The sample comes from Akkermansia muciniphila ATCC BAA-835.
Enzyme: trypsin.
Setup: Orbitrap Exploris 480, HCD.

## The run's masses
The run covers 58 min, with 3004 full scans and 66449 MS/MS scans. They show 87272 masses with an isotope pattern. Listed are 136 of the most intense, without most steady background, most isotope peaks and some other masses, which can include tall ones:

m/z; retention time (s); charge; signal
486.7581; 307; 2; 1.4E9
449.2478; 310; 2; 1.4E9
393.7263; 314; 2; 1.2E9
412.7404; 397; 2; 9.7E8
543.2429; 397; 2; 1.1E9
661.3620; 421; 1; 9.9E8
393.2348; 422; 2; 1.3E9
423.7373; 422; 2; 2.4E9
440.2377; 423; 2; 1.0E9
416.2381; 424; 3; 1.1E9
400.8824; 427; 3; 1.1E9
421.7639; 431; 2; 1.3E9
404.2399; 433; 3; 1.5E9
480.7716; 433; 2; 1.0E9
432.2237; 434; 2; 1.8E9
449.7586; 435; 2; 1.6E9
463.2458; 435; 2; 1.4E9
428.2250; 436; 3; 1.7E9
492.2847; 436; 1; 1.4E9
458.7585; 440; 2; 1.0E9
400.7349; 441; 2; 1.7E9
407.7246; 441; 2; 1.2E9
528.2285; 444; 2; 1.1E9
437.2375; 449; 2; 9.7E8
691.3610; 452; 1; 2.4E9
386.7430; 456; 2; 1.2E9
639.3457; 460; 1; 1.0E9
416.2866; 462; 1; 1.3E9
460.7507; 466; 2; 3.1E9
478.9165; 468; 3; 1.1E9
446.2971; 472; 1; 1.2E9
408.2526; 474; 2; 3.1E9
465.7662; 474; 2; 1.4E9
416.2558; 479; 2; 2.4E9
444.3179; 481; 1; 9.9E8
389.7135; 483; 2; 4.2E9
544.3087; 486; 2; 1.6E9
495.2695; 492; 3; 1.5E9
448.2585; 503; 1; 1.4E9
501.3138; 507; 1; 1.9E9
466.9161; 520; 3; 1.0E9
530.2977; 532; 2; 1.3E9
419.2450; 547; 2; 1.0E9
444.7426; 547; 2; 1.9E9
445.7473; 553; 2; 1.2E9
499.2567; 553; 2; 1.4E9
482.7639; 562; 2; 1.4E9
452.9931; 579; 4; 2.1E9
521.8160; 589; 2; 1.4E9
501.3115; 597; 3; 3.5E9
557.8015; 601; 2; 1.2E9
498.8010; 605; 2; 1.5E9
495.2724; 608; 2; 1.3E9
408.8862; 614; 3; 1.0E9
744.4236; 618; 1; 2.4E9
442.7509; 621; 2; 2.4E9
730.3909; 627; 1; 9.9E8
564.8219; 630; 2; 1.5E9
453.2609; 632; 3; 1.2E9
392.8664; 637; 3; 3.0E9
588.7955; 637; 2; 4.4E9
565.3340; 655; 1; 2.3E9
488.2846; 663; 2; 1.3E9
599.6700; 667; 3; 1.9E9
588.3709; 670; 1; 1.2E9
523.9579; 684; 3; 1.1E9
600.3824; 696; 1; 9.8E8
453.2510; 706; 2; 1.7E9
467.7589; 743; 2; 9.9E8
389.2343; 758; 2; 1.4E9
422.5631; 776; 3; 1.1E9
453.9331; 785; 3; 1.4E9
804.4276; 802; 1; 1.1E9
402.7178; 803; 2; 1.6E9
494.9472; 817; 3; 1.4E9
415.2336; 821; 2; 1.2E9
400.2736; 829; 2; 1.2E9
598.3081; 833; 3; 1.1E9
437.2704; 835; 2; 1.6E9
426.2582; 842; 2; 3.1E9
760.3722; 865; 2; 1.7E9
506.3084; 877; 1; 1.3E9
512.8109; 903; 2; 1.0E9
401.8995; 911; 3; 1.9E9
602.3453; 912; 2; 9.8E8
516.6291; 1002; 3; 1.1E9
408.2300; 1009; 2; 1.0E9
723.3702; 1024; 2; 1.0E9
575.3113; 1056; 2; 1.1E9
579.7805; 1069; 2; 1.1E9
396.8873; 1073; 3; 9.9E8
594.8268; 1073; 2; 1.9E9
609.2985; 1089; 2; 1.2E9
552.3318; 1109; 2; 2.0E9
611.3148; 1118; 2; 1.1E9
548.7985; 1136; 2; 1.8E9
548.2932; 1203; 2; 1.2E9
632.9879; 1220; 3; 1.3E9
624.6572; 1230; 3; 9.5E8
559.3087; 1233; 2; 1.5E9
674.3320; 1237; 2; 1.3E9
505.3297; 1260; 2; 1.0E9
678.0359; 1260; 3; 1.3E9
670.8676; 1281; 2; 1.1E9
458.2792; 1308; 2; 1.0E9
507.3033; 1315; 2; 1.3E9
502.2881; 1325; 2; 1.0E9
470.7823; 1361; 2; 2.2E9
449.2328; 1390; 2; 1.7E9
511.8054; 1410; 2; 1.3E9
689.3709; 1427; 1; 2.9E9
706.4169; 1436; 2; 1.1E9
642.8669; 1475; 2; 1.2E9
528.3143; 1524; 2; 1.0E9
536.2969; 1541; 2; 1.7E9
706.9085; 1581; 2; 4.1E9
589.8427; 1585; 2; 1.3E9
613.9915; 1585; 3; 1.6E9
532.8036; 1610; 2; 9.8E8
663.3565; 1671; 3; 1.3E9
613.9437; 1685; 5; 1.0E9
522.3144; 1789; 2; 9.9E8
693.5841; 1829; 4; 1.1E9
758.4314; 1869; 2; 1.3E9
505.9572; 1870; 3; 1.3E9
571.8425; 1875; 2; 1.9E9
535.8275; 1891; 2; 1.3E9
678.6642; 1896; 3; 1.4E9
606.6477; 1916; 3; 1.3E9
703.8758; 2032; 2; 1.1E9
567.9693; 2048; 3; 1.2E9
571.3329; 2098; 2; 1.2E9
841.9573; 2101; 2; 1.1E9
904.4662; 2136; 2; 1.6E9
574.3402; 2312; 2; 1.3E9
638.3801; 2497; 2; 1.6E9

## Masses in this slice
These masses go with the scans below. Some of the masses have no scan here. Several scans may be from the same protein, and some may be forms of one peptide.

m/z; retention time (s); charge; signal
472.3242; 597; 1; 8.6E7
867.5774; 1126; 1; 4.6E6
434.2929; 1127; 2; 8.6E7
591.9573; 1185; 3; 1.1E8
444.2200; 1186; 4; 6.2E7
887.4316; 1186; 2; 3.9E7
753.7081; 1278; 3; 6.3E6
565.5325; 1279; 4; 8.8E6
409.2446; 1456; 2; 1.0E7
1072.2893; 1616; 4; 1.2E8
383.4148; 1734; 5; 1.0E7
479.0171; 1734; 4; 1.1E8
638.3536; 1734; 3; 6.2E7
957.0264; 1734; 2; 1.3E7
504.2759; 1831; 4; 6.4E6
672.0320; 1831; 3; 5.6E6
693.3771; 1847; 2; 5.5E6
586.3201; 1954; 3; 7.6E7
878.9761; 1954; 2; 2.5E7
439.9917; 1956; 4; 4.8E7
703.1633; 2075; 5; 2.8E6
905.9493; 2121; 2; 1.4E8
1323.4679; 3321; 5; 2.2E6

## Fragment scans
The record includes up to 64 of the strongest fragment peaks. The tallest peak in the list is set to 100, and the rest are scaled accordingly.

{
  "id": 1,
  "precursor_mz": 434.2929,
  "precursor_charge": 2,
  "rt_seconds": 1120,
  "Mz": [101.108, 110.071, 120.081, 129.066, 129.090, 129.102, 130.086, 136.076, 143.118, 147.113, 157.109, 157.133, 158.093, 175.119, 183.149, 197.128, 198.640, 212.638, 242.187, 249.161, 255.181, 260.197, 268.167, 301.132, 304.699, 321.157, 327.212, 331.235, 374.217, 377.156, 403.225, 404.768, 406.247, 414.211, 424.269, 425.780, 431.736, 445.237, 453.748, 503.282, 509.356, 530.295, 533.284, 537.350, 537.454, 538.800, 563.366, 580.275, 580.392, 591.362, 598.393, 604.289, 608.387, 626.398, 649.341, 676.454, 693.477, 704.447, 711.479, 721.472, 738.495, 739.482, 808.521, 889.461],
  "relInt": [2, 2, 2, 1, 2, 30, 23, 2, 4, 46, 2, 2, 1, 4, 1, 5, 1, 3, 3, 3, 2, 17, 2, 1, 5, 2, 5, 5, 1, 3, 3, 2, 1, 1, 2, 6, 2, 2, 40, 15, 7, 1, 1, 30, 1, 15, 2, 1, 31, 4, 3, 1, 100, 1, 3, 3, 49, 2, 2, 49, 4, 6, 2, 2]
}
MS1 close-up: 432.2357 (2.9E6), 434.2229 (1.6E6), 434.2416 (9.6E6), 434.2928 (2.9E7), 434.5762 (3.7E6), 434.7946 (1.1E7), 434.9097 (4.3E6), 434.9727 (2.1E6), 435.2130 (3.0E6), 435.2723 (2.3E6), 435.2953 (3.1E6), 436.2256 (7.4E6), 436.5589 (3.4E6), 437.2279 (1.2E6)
Candidates:
* RIGPLALK 99%
Protein: Glycosyl hydrolase family 109 protein 1 (Amuc_0017, B2UL75)
Fragment annotation: 608.387 [b6], 721.472 [b7], 693.477 [a7], 147.113 [y1], 580.392 [a6], 537.350 [b5], 129.102 [y1-H2O], 130.086 [y1-NH3], 260.197 [y2], 509.356 [a5], 425.780 [precursor-NH3++], 331.235 [y3], 304.699 [b6++], 327.212 [b3], 591.362 [b6-NH3], 598.393 [y6], 212.638 [b4++], 242.187 [y2-H2O], 424.269 [b4], 101.108 [K immonium], 704.447 [b7-NH3], 711.479 [y7], 268.167 [internal IGP]

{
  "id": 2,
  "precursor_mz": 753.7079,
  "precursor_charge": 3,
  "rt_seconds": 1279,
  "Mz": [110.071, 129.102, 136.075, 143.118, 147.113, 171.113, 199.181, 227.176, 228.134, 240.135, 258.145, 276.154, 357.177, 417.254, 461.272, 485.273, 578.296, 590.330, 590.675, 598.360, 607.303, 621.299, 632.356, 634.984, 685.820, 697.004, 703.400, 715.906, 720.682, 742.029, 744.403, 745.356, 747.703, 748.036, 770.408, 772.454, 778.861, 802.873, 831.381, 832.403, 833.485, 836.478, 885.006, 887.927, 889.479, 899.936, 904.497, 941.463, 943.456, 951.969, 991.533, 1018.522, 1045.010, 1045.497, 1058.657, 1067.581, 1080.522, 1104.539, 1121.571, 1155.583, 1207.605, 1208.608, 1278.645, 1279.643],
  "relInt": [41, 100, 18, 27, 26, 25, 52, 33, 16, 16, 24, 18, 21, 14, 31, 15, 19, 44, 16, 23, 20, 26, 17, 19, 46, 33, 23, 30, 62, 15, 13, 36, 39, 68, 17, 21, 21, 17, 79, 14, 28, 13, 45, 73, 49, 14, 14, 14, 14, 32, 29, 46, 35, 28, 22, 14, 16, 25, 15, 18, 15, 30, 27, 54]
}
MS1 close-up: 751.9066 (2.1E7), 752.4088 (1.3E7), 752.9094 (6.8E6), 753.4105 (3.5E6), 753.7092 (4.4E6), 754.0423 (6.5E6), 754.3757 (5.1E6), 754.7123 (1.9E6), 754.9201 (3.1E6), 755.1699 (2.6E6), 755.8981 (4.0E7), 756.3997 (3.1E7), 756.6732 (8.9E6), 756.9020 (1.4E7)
Candidates:
* VAGEKLGN[+0.9840]GNYHEWIEGKEK 99%
Protein: Glycosyl hydrolase family 109 protein 1 (Amuc_0017, B2UL75)
Fragment annotation: 129.102 [y1-H2O], 831.381 [y14++], 887.927 [y15++], 748.036 [precursor-NH3+++], 720.682 [y19+++], 889.479 [y7], 1018.522 [y8], 685.820 [b13++], 110.071 [H immonium], 747.703 [precursor-H2O+++], 745.356 [y12++], 1045.010 [y18++], 697.004 [y18+++], 951.969 [y16++], 461.272 [y4], 143.118 [a2], 147.113 [y1], 621.299 [b12++], 171.113 [b2], 1104.539 [b11], 258.145 [y2-H2O], 598.360 [b6], 703.400 [y6], 778.861 [b14++], 357.177 [b4], 578.296 [y9++], 1155.583 [y9], 136.075 [Y immonium], 276.154 [y2], 770.408 [b8], 802.873 [y13++], 1080.522 [y19++], 228.134 [b3], 485.273 [b5], 899.936 [b16++], 943.456 [y16-NH3++], 941.463 [b10]

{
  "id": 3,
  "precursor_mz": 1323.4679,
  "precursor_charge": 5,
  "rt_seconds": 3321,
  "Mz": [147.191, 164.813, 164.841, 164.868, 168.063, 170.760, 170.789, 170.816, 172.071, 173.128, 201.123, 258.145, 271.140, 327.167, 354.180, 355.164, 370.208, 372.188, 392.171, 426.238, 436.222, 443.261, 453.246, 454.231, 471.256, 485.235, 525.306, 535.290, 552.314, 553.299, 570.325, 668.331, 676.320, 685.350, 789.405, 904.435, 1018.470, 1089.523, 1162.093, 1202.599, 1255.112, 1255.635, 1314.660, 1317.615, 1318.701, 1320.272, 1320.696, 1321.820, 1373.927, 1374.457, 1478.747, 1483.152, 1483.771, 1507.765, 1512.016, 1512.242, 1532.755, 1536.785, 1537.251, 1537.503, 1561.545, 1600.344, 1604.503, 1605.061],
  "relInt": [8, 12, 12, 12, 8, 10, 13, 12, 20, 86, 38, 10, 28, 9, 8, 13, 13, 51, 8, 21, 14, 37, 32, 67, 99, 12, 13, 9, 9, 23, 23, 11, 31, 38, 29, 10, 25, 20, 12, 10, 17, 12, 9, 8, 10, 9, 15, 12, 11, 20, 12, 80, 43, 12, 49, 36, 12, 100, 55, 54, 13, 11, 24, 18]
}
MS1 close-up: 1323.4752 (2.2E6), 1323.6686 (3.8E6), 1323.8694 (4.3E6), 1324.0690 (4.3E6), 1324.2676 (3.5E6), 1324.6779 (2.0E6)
Candidates: no confident match

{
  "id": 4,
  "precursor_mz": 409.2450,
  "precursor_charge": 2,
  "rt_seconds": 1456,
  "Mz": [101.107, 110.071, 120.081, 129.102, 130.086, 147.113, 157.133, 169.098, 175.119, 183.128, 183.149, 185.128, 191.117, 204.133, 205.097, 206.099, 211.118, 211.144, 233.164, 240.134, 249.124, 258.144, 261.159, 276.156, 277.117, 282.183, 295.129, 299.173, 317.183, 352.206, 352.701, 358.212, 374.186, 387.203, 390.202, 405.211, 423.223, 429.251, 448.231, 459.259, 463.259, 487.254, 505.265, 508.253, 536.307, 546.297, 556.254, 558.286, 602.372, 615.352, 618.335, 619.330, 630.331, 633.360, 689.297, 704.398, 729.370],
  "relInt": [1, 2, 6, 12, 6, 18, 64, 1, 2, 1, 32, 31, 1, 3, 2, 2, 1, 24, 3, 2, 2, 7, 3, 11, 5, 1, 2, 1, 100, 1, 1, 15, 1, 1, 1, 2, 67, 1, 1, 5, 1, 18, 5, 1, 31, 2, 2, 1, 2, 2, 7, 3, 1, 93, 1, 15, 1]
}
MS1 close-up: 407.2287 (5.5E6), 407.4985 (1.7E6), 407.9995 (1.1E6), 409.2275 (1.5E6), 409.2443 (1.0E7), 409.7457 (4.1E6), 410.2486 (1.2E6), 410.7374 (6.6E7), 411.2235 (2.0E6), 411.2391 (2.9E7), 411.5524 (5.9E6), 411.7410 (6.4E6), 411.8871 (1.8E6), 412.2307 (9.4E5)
Candidates:
* LAPIFEK 99%
Protein: Glycosyl hydrolase family 109 protein 1 (Amuc_0017, B2UL75)
Fragment annotation: 317.183 [y5++], 633.360 [y5], 423.223 [y3], 157.133 [a2], 183.149 [internal PI-CO], 536.307 [y4], 185.128 [b2], 211.144 [internal PI], 147.113 [y1], 487.254 [internal PIFE], 358.212 [internal PIF], 704.398 [y6], 129.102 [y1-H2O], 276.156 [y2], 258.144 [y2-H2O], 120.081 [F immonium], 130.086 [y1-NH3], 277.117 [internal FE], 261.159 [internal IF], 233.164 [internal IF-CO], 615.352 [y5-H2O], 249.124 [internal FE-CO], 405.211 [y3-H2O], 352.701 [y6++], 390.202 [internal IFE], 282.183 [b3], 429.251 [internal APIF], 169.098 [internal AP], 101.107 [K immonium]

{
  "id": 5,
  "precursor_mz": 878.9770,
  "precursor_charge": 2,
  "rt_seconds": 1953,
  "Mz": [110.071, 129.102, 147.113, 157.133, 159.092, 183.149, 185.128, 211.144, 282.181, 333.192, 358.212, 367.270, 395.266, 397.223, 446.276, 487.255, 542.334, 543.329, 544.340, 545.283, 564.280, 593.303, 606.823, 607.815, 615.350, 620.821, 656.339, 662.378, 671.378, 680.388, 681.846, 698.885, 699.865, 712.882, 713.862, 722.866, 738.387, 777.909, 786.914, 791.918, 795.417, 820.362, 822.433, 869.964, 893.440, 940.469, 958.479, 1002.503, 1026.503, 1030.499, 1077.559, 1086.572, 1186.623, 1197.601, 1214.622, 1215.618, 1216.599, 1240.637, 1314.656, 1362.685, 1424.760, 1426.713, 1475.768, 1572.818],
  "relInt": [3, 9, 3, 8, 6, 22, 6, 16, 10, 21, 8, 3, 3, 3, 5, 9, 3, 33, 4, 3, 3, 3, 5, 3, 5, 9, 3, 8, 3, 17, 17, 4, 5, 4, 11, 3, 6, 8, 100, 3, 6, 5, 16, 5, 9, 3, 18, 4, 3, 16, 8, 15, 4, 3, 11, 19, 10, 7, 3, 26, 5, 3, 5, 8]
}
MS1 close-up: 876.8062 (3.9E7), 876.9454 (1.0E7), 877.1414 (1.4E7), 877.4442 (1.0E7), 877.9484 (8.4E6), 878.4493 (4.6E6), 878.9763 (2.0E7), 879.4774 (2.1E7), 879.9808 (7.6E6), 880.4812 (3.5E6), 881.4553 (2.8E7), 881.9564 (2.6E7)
Relative to scan 4, this peptide measures about 939.46 Da heavier. The peaks in common include scan 4's b2, b3 and y1. Shifted by that mass, divided by the ion's charge: that scan's y2 to 1215.618 (y9 here), y3 to 1362.685 (y10 here), y4 to 1475.768 (y11 here), y5 to 1572.818 (y12 here), y5++ to 786.914 (y12++ here).
Candidates:
* LAPIFEKYDHPLWK 99%
Protein: Glycosyl hydrolase family 109 protein 1 (Amuc_0017, B2UL75)
Fragment annotation: 786.914 [y12++], 543.329 [y4], 1362.685 [y10], 183.149 [internal PI-CO], 333.192 [y2], 1215.618 [y9], 958.479 [y7], 681.846 [y10++], 680.388 [y5], 211.144 [internal PI], 822.433 [y13++], 1086.572 [y8], 1214.622 [b10], 282.181 [b3], 129.102 [y1-H2O], 487.255 [internal PIFE], 777.909 [y12-H2O++], 358.212 [internal PIF], 1077.559 [b9], 1572.818 [y12], 157.133 [a2], 795.417 [y6], 159.092 [W immonium], 185.128 [b2], 738.387 [y11++], 615.350 [internal PIFEK], 1475.768 [y11], 1424.760 [b12], 869.964 [precursor-H2O++], 446.276 [y3], 712.882 [b12++], 1186.623 [a10], 147.113 [y1], 940.469 [y7-H2O], 671.378 [b6], 395.266 [b4], 110.071 [H immonium], 542.334 [b5], 607.815 [b10++], 367.270 [a4], 397.223 [internal PLW], 1197.601 [b10-NH3], 656.339 [b11++]

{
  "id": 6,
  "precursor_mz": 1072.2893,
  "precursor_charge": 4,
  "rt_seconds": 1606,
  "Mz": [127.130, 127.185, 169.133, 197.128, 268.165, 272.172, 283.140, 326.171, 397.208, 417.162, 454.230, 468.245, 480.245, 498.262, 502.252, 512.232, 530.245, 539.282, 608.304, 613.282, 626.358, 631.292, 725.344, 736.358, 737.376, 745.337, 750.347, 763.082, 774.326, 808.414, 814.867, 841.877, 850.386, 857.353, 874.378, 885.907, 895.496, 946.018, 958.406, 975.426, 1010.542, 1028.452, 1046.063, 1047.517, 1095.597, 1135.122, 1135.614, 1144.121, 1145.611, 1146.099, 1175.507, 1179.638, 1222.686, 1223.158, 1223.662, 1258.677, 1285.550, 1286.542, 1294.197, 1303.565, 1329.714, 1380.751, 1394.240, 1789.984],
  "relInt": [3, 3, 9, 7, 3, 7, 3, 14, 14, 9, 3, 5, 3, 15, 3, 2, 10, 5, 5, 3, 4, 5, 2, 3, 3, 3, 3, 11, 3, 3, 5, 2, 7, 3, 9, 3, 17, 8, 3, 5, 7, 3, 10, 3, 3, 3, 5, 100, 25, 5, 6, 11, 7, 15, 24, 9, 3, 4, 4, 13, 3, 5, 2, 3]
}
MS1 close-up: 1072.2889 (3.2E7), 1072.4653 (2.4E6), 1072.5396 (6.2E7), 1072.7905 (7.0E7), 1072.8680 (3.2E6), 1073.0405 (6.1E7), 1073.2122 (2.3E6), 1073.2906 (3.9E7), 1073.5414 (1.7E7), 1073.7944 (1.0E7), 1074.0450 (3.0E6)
Candidates: no reliable match

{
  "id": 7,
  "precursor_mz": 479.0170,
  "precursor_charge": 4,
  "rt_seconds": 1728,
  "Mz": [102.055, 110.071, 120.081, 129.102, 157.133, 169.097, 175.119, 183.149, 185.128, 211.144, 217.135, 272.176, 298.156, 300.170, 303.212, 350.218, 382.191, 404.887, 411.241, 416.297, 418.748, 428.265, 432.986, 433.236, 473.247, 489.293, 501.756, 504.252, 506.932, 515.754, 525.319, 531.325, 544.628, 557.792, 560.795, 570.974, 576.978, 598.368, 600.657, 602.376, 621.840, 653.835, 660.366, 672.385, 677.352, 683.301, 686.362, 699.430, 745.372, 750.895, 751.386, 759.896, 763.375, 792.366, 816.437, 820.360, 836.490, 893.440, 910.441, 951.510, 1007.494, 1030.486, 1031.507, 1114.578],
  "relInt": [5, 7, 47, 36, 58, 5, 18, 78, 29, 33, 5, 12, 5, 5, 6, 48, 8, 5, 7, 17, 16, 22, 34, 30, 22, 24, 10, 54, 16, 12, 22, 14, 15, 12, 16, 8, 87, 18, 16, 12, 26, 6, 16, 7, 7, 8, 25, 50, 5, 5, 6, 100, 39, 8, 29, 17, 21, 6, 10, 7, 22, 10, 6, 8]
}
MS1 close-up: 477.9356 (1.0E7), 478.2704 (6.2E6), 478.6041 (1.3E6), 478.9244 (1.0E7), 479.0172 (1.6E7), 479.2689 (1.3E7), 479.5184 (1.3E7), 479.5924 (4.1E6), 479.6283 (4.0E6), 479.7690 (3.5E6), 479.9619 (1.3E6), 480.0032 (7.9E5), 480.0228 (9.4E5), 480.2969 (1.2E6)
Against scan 5, this peptide measures about 156.10 Da heavier. Shared peaks include that scan's b2. Moved by the same mass: scan 5's y1 to 303.212 (y2 here), y2 to 489.293 (y3 here), y3 to 602.376 (y4 here), y4 to 699.430 (y5 here), y5 to 836.490 (y6 here).
Candidates:
* LAPIFEKYDHPLWKR 99%
Protein: Glycosyl hydrolase family 109 protein 1 (Amuc_0017, B2UL75)
Fragment annotation: 759.896 [y11++], 576.978 [y13+++], 183.149 [internal PI-CO], 157.133 [a2], 699.430 [y5], 350.218 [y5++], 120.081 [F immonium], 432.986 [y13++++], 211.144 [internal PI], 433.236 [y13++++ M+1], 816.437 [y12++], 185.128 [b2], 621.840 [y9++], 686.362 [y10++], 489.293 [y3], 836.490 [y6], 175.119 [y1], 506.932 [y11+++], 600.657 [y14+++], 418.748 [y6++], 544.628 [y12+++], 557.792 [y8++], 272.176 [internal LW-CO], 602.376 [y4], 1114.578 [y8], 951.510 [y7], 677.352 [y10-H2O++], 110.071 [H immonium], 303.212 [y2], 751.386 [y11-NH3++], 300.170 [internal LW], 750.895 [y11-H2O++], 169.097 [internal AP], 102.055 [E immonium]
Looks chimeric with: KWLPFCEDLRK [z=3] - 416.297 [y3], 428.265 [b3], 525.319 [b4], 531.325 [y4], 660.366 [y5], 672.385 [b5], 763.375 [y6], 910.441 [y7], 1007.494 [y8]

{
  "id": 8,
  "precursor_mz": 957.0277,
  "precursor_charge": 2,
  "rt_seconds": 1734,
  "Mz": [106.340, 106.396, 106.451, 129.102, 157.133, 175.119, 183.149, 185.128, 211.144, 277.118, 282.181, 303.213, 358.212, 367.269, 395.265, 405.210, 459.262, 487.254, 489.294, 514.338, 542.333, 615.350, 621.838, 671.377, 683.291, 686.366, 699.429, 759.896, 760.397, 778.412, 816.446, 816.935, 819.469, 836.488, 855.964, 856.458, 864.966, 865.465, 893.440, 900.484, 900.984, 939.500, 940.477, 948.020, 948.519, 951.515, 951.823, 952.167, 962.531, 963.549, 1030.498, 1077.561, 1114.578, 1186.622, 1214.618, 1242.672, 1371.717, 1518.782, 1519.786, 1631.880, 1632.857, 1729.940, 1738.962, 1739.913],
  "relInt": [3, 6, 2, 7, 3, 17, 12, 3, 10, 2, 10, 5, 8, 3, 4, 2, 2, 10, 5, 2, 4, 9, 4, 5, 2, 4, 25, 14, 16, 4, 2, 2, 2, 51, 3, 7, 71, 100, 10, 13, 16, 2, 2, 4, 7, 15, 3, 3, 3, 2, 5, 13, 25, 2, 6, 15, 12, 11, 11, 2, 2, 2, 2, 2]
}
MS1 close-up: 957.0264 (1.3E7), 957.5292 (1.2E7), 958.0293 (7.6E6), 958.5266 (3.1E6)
Same neutral mass as scan 7, in a different charge state and at about the same time. Recurring here: scan 7's y3, y5, y6, y7, y8, y9++, y10++ and y11++.
Candidates:
* LAPIFEKYDHPLWKR 99%
Protein: Glycosyl hydrolase family 109 protein 1 (Amuc_0017, B2UL75)
Fragment annotation: 865.465 [y13++ M+1], 864.966 [y13++], 836.488 [y6], 699.429 [y5], 1114.578 [y8], 175.119 [y1], 760.397 [y11++ M+1], 900.984 [y14++ M+1], 1242.672 [y9], 951.515 [y7], 759.896 [y11++], 900.484 [y14++], 1077.561 [b9], 183.149 [internal PI-CO], 1371.717 [y10], 1519.786 [y11 M+1], 1518.782 [y11], 282.181 [b3], 211.144 [internal PI], 487.254 [internal PIFE], 615.350 [internal PIFEK], 358.212 [internal PIF], 948.519 [precursor-NH3++], 856.458 [y13-NH3++], 1214.618 [b10], 489.294 [y3], 671.377 [b6], 303.213 [y2], 542.333 [b5], 395.265 [b4], 621.838 [y9++], 686.366 [y10++], 778.412 [internal PIFEKY], 948.020 [precursor-H2O++], 157.133 [a2], 962.531 [b8], 185.128 [b2], 367.269 [a4], 855.964 [y13-H2O++], 405.210 [internal FEK], 1186.622 [a10], 1631.880 [y12], 277.118 [internal FE], 514.338 [a5], 819.469 [y6-NH3]

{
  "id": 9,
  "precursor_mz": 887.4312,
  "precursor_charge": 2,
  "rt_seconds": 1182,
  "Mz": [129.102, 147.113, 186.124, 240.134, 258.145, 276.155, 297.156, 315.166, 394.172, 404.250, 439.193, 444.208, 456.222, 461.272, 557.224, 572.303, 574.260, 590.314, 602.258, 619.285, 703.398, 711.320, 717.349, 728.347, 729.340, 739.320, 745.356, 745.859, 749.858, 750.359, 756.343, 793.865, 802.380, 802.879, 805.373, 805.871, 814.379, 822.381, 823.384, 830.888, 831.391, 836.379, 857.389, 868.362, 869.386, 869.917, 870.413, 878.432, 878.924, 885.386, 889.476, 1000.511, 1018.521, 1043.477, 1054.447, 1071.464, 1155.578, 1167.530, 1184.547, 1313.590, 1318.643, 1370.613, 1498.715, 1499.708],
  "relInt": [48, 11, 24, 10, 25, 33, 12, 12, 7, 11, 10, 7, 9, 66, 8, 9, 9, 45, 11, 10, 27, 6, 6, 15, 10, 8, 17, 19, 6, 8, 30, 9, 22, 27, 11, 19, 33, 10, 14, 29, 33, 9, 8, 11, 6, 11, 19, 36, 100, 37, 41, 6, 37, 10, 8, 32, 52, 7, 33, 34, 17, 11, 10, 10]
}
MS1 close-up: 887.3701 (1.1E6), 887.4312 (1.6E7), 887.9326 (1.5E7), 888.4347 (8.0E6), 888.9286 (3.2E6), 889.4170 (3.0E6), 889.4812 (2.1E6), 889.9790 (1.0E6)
Compared with scan 2, the neutral mass is about 485.25 Da lighter. Recurring here: that scan's y1, y2, y4, y6, y7, y8, y9 and y12++. Moved by the same mass, divided by the ion's charge: that scan's b11 to 619.285 (b6 here), y18++ to 802.380 (y13++ here).
Candidates:
* LGNGNYHEWIEGKEK 99%
Protein: Glycosyl hydrolase family 109 protein 1 (Amuc_0017, B2UL75)
Fragment annotation: 878.924 [precursor-NH3++], 461.272 [y4], 1155.578 [y9], 129.102 [y1-H2O], 590.314 [y5], 889.476 [y7], 885.386 [b8], 1018.521 [y8], 878.432 [precursor-H2O++], 1313.590 [b11], 1184.547 [b10], 814.379 [b14++], 831.391 [y14++ M+1], 276.155 [y2], 1071.464 [b9], 756.343 [b7], 830.888 [y14++], 802.879 [y13++ M+1], 703.398 [y6], 258.145 [y2-H2O], 186.124 [internal GK], 802.380 [y13++], 805.871 [b14-NH3++], 745.859 [y12++ M+1], 745.356 [y12++], 1318.643 [y10], 728.347 [a7], 315.166 [internal EGK], 297.156 [internal EGK-H2O], 404.250 [y3], 147.113 [y1], 602.258 [b6-NH3], 1370.613 [b12], 805.373 [b14-H2O++], 868.362 [b8-NH3], 439.193 [b5-NH3], 1499.708 [b13 M+1], 619.285 [b6], 822.381 [y14-NH3++], 1498.715 [b13], 793.865 [y13-NH3++], 572.303 [y5-H2O], 456.222 [b5], 739.320 [b7-NH3], 1054.447 [b9-NH3], 750.359 [b13++ M+1], 857.389 [a8], 444.208 [internal EGKE], 1167.530 [b10-NH3], 1000.511 [y8-H2O], 749.858 [b13++]

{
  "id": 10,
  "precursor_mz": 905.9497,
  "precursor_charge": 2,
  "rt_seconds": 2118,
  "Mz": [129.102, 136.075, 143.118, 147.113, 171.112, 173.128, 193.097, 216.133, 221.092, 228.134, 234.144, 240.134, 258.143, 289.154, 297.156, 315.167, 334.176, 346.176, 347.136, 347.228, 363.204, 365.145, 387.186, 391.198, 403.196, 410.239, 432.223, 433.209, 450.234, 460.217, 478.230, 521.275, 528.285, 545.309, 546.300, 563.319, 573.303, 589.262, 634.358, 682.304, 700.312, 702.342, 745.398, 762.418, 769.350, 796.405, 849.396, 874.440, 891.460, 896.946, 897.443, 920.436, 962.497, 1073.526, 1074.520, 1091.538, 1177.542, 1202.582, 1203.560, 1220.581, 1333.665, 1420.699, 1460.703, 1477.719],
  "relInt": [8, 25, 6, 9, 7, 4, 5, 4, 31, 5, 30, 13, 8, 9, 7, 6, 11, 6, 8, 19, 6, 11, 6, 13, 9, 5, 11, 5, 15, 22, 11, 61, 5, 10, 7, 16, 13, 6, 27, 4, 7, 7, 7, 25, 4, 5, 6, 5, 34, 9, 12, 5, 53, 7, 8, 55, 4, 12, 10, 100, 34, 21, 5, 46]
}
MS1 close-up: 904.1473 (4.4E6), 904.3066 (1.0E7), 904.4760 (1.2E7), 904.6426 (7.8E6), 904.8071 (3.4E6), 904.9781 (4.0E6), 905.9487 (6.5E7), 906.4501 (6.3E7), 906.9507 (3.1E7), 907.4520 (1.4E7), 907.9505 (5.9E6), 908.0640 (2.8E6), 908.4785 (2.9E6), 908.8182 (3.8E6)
Candidates: unknown

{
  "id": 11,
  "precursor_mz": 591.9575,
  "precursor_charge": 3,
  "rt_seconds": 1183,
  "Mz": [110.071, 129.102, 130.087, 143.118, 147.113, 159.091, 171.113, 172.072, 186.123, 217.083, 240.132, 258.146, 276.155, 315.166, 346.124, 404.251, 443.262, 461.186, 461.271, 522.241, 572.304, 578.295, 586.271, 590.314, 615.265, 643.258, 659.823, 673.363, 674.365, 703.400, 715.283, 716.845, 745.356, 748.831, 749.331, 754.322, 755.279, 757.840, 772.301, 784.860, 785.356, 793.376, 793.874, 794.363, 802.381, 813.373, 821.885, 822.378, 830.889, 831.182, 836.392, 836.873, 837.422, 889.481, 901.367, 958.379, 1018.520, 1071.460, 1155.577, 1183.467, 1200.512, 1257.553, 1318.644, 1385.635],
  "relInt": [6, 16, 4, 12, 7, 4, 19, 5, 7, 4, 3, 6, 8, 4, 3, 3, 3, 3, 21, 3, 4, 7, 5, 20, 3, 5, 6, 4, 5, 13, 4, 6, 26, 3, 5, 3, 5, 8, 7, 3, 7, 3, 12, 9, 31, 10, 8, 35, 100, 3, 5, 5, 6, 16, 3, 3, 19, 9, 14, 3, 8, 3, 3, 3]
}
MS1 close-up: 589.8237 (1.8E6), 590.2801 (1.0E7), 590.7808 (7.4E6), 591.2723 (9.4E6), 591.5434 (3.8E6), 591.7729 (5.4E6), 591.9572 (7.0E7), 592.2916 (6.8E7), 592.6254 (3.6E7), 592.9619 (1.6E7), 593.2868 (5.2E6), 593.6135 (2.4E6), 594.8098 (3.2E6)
The same neutral mass as scan 9, at another charge and at about the same time. The peaks in common include that scan's y6, y7, y8, y9, y10, y12++, y13++ and y14++.
Candidates:
* LGNGNYHEWIEGKEK 99%
Protein: Glycosyl hydrolase family 109 protein 1 (Amuc_0017, B2UL75)
Fragment annotation: 830.889 [y14++], 822.378 [y14-NH3++], 802.381 [y13++], 745.356 [y12++], 461.271 [y4], 590.314 [y5], 171.113 [b2], 1018.520 [y8], 129.102 [y1-H2O], 889.481 [y7], 1155.577 [y9], 703.400 [y6], 143.118 [a2], 1071.460 [b9], 276.155 [y2], 821.885 [y14-H2O++], 186.123 [internal GK], 147.113 [y1], 578.295 [y9++], 258.146 [y2-H2O], 659.823 [y10++], 716.845 [y11++], 110.071 [H immonium], 172.072 [internal GN], 315.166 [internal EGK], 572.304 [y5-H2O], 130.087 [y1-NH3], 159.091 [W immonium], 793.376 [y13-H2O++], 404.251 [y3], 1318.644 [y10], 443.262 [y4-H2O]

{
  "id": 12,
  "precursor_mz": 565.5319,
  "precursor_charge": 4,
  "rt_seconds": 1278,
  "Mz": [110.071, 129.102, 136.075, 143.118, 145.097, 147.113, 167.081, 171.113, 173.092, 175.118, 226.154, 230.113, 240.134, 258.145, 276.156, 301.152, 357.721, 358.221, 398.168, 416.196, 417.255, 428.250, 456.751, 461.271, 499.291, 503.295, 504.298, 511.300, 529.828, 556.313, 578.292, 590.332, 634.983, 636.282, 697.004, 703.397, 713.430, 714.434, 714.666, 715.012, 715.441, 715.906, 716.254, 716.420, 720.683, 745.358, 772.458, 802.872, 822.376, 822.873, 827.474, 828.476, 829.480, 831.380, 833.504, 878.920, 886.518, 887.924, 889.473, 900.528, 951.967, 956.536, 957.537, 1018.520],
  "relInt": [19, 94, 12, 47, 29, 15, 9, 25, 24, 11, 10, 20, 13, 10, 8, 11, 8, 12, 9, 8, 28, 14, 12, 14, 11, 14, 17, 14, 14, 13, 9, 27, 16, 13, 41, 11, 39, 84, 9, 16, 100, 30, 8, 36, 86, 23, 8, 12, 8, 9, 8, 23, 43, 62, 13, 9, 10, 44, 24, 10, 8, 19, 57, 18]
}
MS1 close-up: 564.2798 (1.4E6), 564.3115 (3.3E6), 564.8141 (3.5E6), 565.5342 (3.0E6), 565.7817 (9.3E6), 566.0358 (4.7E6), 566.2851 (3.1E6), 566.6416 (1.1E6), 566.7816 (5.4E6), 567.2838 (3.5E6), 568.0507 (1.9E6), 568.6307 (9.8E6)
The same neutral mass as scan 2, in a different charge state and at about the same time. The peaks in common include that scan's y9++, y12++, y13++, y14++, y15++, y16++, y18+++ and y19+++.
Candidates:
* VAGEKLGN[+0.9840]GNYHEWIEGKEK 98%
Protein: Glycosyl hydrolase family 109 protein 1 (Amuc_0017, B2UL75)
Fragment annotation: 129.102 [y1-H2O], 720.683 [y19+++], 831.380 [y14++], 143.118 [a2], 887.924 [y15++], 697.004 [y18+++], 171.113 [b2], 889.473 [y7], 745.358 [y12++], 110.071 [H immonium], 1018.520 [y8], 634.983 [y16+++], 147.113 [y1], 461.271 [y4], 428.250 [internal GEKL], 136.075 [Y immonium], 802.872 [y13++], 703.397 [y6], 258.145 [y2-H2O], 822.873 [y14-NH3++], 578.292 [y9++], 878.920 [y15-H2O++], 276.156 [y2], 822.376 [y14-H2O++], 951.967 [y16++]

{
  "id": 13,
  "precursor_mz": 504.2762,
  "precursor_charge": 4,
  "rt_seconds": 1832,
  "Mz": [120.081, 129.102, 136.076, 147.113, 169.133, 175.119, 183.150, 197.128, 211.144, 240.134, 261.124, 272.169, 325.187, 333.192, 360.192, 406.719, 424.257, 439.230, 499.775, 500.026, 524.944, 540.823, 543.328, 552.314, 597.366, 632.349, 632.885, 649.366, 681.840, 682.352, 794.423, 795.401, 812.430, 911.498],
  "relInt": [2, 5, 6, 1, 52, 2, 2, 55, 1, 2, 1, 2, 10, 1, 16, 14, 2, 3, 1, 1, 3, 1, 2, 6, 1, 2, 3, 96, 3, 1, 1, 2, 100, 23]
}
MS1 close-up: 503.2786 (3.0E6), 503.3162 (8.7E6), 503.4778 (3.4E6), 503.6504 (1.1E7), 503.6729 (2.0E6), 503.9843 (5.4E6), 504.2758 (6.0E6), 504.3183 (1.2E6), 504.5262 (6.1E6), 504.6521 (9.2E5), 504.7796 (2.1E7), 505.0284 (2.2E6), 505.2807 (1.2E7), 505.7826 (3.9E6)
Relative to scan 5, this peptide measures about 257.14 Da heavier. Shared peaks include that scan's y1, y2, y4 and y10++.
Candidates:
* EKLAPIFEKYDHPLWK 90%
Protein: Glycosyl hydrolase family 109 protein 1 (Amuc_0017, B2UL75)
Fragment annotation: 136.076 [Y immonium], 129.102 [y1-H2O], 524.944 [y12+++], 681.840 [y10++], 272.169 [y4++], 120.081 [F immonium], 240.134 [b2-H2O], 543.328 [y4], 424.257 [b4-H2O], 147.113 [y1], 333.192 [y2], 500.026 [precursor-H2O++++ M+1], 499.775 [precursor-H2O++++]

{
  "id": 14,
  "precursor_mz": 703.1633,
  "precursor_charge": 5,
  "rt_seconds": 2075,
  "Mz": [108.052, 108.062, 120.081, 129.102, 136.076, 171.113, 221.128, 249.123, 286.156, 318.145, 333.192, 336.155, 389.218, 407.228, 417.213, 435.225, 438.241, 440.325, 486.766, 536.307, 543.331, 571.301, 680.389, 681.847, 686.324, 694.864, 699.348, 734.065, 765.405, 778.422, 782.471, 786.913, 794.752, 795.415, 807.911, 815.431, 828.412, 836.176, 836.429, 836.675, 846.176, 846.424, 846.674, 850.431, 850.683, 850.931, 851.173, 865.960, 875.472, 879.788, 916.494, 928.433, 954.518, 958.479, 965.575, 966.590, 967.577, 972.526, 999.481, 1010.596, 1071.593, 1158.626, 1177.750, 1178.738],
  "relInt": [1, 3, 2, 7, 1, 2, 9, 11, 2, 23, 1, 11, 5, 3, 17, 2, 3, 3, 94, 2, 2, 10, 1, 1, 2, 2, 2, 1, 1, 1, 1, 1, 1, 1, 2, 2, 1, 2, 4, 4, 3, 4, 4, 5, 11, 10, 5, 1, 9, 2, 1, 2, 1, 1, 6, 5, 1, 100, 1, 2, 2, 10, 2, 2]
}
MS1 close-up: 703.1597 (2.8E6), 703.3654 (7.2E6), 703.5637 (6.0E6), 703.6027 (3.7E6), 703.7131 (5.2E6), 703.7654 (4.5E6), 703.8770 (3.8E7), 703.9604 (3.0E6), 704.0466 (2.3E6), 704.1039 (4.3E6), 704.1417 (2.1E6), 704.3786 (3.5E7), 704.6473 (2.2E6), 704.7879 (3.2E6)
Against scan 13, the neutral mass is about 1497.70 Da heavier. Recurring here: that scan's y2, y4 and y10++.
Candidates:
* LGNGNYHEWIEGKEKLAPIFEKYDHPLWK 90%
Protein: Glycosyl hydrolase family 109 protein 1 (Amuc_0017, B2UL75)
Fragment annotation: 129.102 [y1-H2O], 1071.593 [y17++], 171.113 [b2], 120.081 [F immonium], 543.331 [y4], 795.415 [y6], 333.192 [y2], 681.847 [y10++], 786.913 [y12++], 680.389 [y5], 958.479 [y7], 136.076 [Y immonium]
Looks chimeric with: TFSVPPGFQSALR [z=2] - 249.123 [b2], 336.155 [b3], 435.225 [b4], 778.422 [y7], 875.472 [y8], 972.526 [y9], 1158.626 [y11]

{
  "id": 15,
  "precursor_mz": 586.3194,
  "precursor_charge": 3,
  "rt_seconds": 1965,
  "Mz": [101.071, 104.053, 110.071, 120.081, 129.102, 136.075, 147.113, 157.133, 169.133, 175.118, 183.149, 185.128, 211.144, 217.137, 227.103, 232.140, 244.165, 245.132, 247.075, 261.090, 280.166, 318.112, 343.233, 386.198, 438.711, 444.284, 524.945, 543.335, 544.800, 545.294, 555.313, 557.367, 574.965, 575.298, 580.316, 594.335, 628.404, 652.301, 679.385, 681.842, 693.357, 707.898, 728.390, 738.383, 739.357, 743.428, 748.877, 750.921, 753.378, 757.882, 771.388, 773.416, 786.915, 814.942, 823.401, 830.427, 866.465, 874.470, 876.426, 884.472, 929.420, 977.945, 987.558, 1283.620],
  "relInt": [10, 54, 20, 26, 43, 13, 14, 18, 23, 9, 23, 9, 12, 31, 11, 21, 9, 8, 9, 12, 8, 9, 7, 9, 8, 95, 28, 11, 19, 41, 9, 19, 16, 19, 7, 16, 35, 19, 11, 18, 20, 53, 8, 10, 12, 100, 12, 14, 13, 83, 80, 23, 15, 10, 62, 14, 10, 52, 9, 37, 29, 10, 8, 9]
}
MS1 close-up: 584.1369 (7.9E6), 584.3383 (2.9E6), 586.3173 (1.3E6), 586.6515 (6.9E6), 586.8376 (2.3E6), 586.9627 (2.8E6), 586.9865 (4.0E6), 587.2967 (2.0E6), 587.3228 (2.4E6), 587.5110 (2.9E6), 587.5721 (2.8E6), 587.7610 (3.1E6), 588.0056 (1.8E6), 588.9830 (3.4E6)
The same neutral mass as scan 5, at another charge and at about the same time. The peaks in common include that scan's b2, y1, y4, y10++, y11++ and y12++.
Candidates:
* LAPIFEKYDHPLWK 90%
Protein: Glycosyl hydrolase family 109 protein 1 (Amuc_0017, B2UL75)
Fragment annotation: 129.102 [y1-H2O], 524.945 [y12+++], 120.081 [F immonium], 110.071 [H immonium], 681.842 [y10++], 157.133 [a2], 786.915 [y12++], 147.113 [y1], 136.075 [Y immonium], 543.335 [y4], 738.383 [y11++], 185.128 [b2], 580.316 [precursor-H2O+++]
Looks chimeric with: SEKVTPEIMDALPSLK [z=3] - 444.284 [y4], 545.294 [b5], 557.367 [y5], 628.404 [y6], 743.428 [y7], 771.388 [b7], 874.470 [y8], 884.472 [b8], 987.558 [y9]

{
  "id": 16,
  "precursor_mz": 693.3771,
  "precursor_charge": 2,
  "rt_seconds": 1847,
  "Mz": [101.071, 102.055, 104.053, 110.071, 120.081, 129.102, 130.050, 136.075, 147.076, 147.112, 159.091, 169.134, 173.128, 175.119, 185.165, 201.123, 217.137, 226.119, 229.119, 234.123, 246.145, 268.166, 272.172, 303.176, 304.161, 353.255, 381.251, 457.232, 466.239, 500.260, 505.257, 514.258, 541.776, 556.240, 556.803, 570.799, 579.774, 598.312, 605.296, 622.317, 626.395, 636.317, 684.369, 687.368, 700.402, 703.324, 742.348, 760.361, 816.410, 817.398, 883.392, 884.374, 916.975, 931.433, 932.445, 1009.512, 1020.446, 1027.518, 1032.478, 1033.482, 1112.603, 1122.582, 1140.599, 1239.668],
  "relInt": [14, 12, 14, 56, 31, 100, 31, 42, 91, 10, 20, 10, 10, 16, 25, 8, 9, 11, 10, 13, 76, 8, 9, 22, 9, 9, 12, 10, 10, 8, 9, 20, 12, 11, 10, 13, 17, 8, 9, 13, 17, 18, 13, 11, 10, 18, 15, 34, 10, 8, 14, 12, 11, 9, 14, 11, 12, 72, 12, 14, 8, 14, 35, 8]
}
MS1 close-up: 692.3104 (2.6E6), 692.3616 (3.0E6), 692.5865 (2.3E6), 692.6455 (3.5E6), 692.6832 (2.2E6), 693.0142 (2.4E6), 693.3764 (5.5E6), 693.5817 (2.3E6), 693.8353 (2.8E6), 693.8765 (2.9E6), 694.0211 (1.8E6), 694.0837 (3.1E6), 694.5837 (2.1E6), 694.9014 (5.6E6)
Candidates:
* GDWKTTAPLGIVQ 90%
Protein: Glycosyl hydrolase family 109 protein 1 (Amuc_0017, B2UL75)
Fragment annotation: 147.076 [y1], 246.145 [y2], 1027.518 [b10], 1140.599 [b11], 760.361 [b7], 130.050 [y1-NH3], 514.258 [b10++], 159.091 [W immonium], 626.395 [y6], 742.348 [b7-H2O], 1122.582 [b11-H2O], 101.071 [Q immonium], 684.369 [precursor-H2O++], 570.799 [b11++], 381.251 [internal PLGI], 1009.512 [b10-H2O], 229.119 [y2-NH3], 505.257 [b10-H2O++], 1112.603 [a11], 1239.668 [b12], 268.166 [internal PLG]

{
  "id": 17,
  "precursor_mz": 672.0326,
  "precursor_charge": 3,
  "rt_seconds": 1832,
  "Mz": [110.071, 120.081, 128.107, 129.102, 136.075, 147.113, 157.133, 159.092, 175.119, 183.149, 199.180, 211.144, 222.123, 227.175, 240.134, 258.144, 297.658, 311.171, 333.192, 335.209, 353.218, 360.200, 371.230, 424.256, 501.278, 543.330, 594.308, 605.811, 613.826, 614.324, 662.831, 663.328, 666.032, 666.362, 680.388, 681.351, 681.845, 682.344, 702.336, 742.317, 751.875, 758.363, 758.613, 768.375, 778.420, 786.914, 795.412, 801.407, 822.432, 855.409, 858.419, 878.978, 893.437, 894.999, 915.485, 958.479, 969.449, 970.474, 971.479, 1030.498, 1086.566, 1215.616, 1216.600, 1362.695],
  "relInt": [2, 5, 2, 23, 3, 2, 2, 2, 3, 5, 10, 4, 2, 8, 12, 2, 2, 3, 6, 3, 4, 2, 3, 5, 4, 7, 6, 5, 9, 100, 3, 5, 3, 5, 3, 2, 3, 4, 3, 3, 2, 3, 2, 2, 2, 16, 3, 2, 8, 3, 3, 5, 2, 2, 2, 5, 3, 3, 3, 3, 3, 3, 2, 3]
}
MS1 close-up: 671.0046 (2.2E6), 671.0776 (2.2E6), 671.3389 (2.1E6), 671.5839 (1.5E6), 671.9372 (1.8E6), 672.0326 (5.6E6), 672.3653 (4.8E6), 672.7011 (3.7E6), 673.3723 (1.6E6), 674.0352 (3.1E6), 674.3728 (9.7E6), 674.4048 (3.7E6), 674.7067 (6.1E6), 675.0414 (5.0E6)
The same neutral mass as scan 13, at another charge and at about the same time. Shared peaks include scan 13's y1, y2, y4 and y10++.
Candidates:
* EKLAPIFEKYDHPLWK 99%
Protein: Glycosyl hydrolase family 109 protein 1 (Amuc_0017, B2UL75)
Fragment annotation: 129.102 [y1-H2O], 786.914 [y12++], 240.134 [b2-H2O], 822.432 [y13++], 543.330 [y4], 333.192 [y2], 120.081 [F immonium], 878.978 [y14++], 424.256 [b4-H2O], 958.479 [y7], 666.362 [precursor-NH3+++], 353.218 [b3-H2O], 682.344 [y10++ M+1], 371.230 [b3], 680.388 [y5], 136.075 [Y immonium], 1362.695 [y10], 1086.566 [y8], 681.845 [y10++], 666.032 [precursor-H2O+++], 795.412 [y6], 1215.616 [y9], 110.071 [H immonium], 147.113 [y1], 258.144 [b2], 159.092 [W immonium]
Looks chimeric with: LIVPLNMRDGSVICIGKGNEEFNSSSPHGAGR [z=5] - 175.119 [y1], 227.175 [b2], 360.200 [y4], 594.308 [y6], 768.375 [y8], 855.409 [y9], 969.449 [y10]

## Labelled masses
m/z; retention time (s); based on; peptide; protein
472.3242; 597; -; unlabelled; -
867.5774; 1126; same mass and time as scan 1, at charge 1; RIGPLALK; Amuc_0017
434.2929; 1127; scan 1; RIGPLALK; Amuc_0017
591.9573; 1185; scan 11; LGNGNYHEWIEGKEK; Amuc_0017
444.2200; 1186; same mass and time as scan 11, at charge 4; LGNGNYHEWIEGKEK; Amuc_0017
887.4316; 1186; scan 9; LGNGNYHEWIEGKEK; Amuc_0017
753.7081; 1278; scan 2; VAGEKLGN[+0.9840]GNYHEWIEGKEK; Amuc_0017
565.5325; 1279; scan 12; VAGEKLGN[+0.9840]GNYHEWIEGKEK; Amuc_0017
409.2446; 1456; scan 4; LAPIFEK; Amuc_0017
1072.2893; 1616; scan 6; unlabelled; -
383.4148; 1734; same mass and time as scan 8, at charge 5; LAPIFEKYDHPLWKR; Amuc_0017
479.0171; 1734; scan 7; LAPIFEKYDHPLWKR; Amuc_0017
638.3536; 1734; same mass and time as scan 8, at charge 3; LAPIFEKYDHPLWKR; Amuc_0017
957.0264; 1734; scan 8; LAPIFEKYDHPLWKR; Amuc_0017
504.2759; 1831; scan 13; EKLAPIFEKYDHPLWK; Amuc_0017
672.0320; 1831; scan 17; EKLAPIFEKYDHPLWK; Amuc_0017
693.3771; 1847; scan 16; GDWKTTAPLGIVQ; Amuc_0017
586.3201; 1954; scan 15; LAPIFEKYDHPLWK; Amuc_0017
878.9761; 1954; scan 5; LAPIFEKYDHPLWK; Amuc_0017
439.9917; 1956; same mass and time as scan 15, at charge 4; LAPIFEKYDHPLWK; Amuc_0017
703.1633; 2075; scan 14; LGNGNYHEWIEGKEKLAPIFEKYDHPLWK; Amuc_0017
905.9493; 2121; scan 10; unlabelled; -
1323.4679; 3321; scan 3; unlabelled; -

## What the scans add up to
- Scans 1, 2, 4, 5, 7, 8, 9, 11, 12, 13, 14, 15, 16 and 17: 9 peptides of Glycosyl hydrolase family 109 protein 1 (Amuc_0017, B2UL75). These scans cover residues 367-408 and 469-481 of its 481 residues.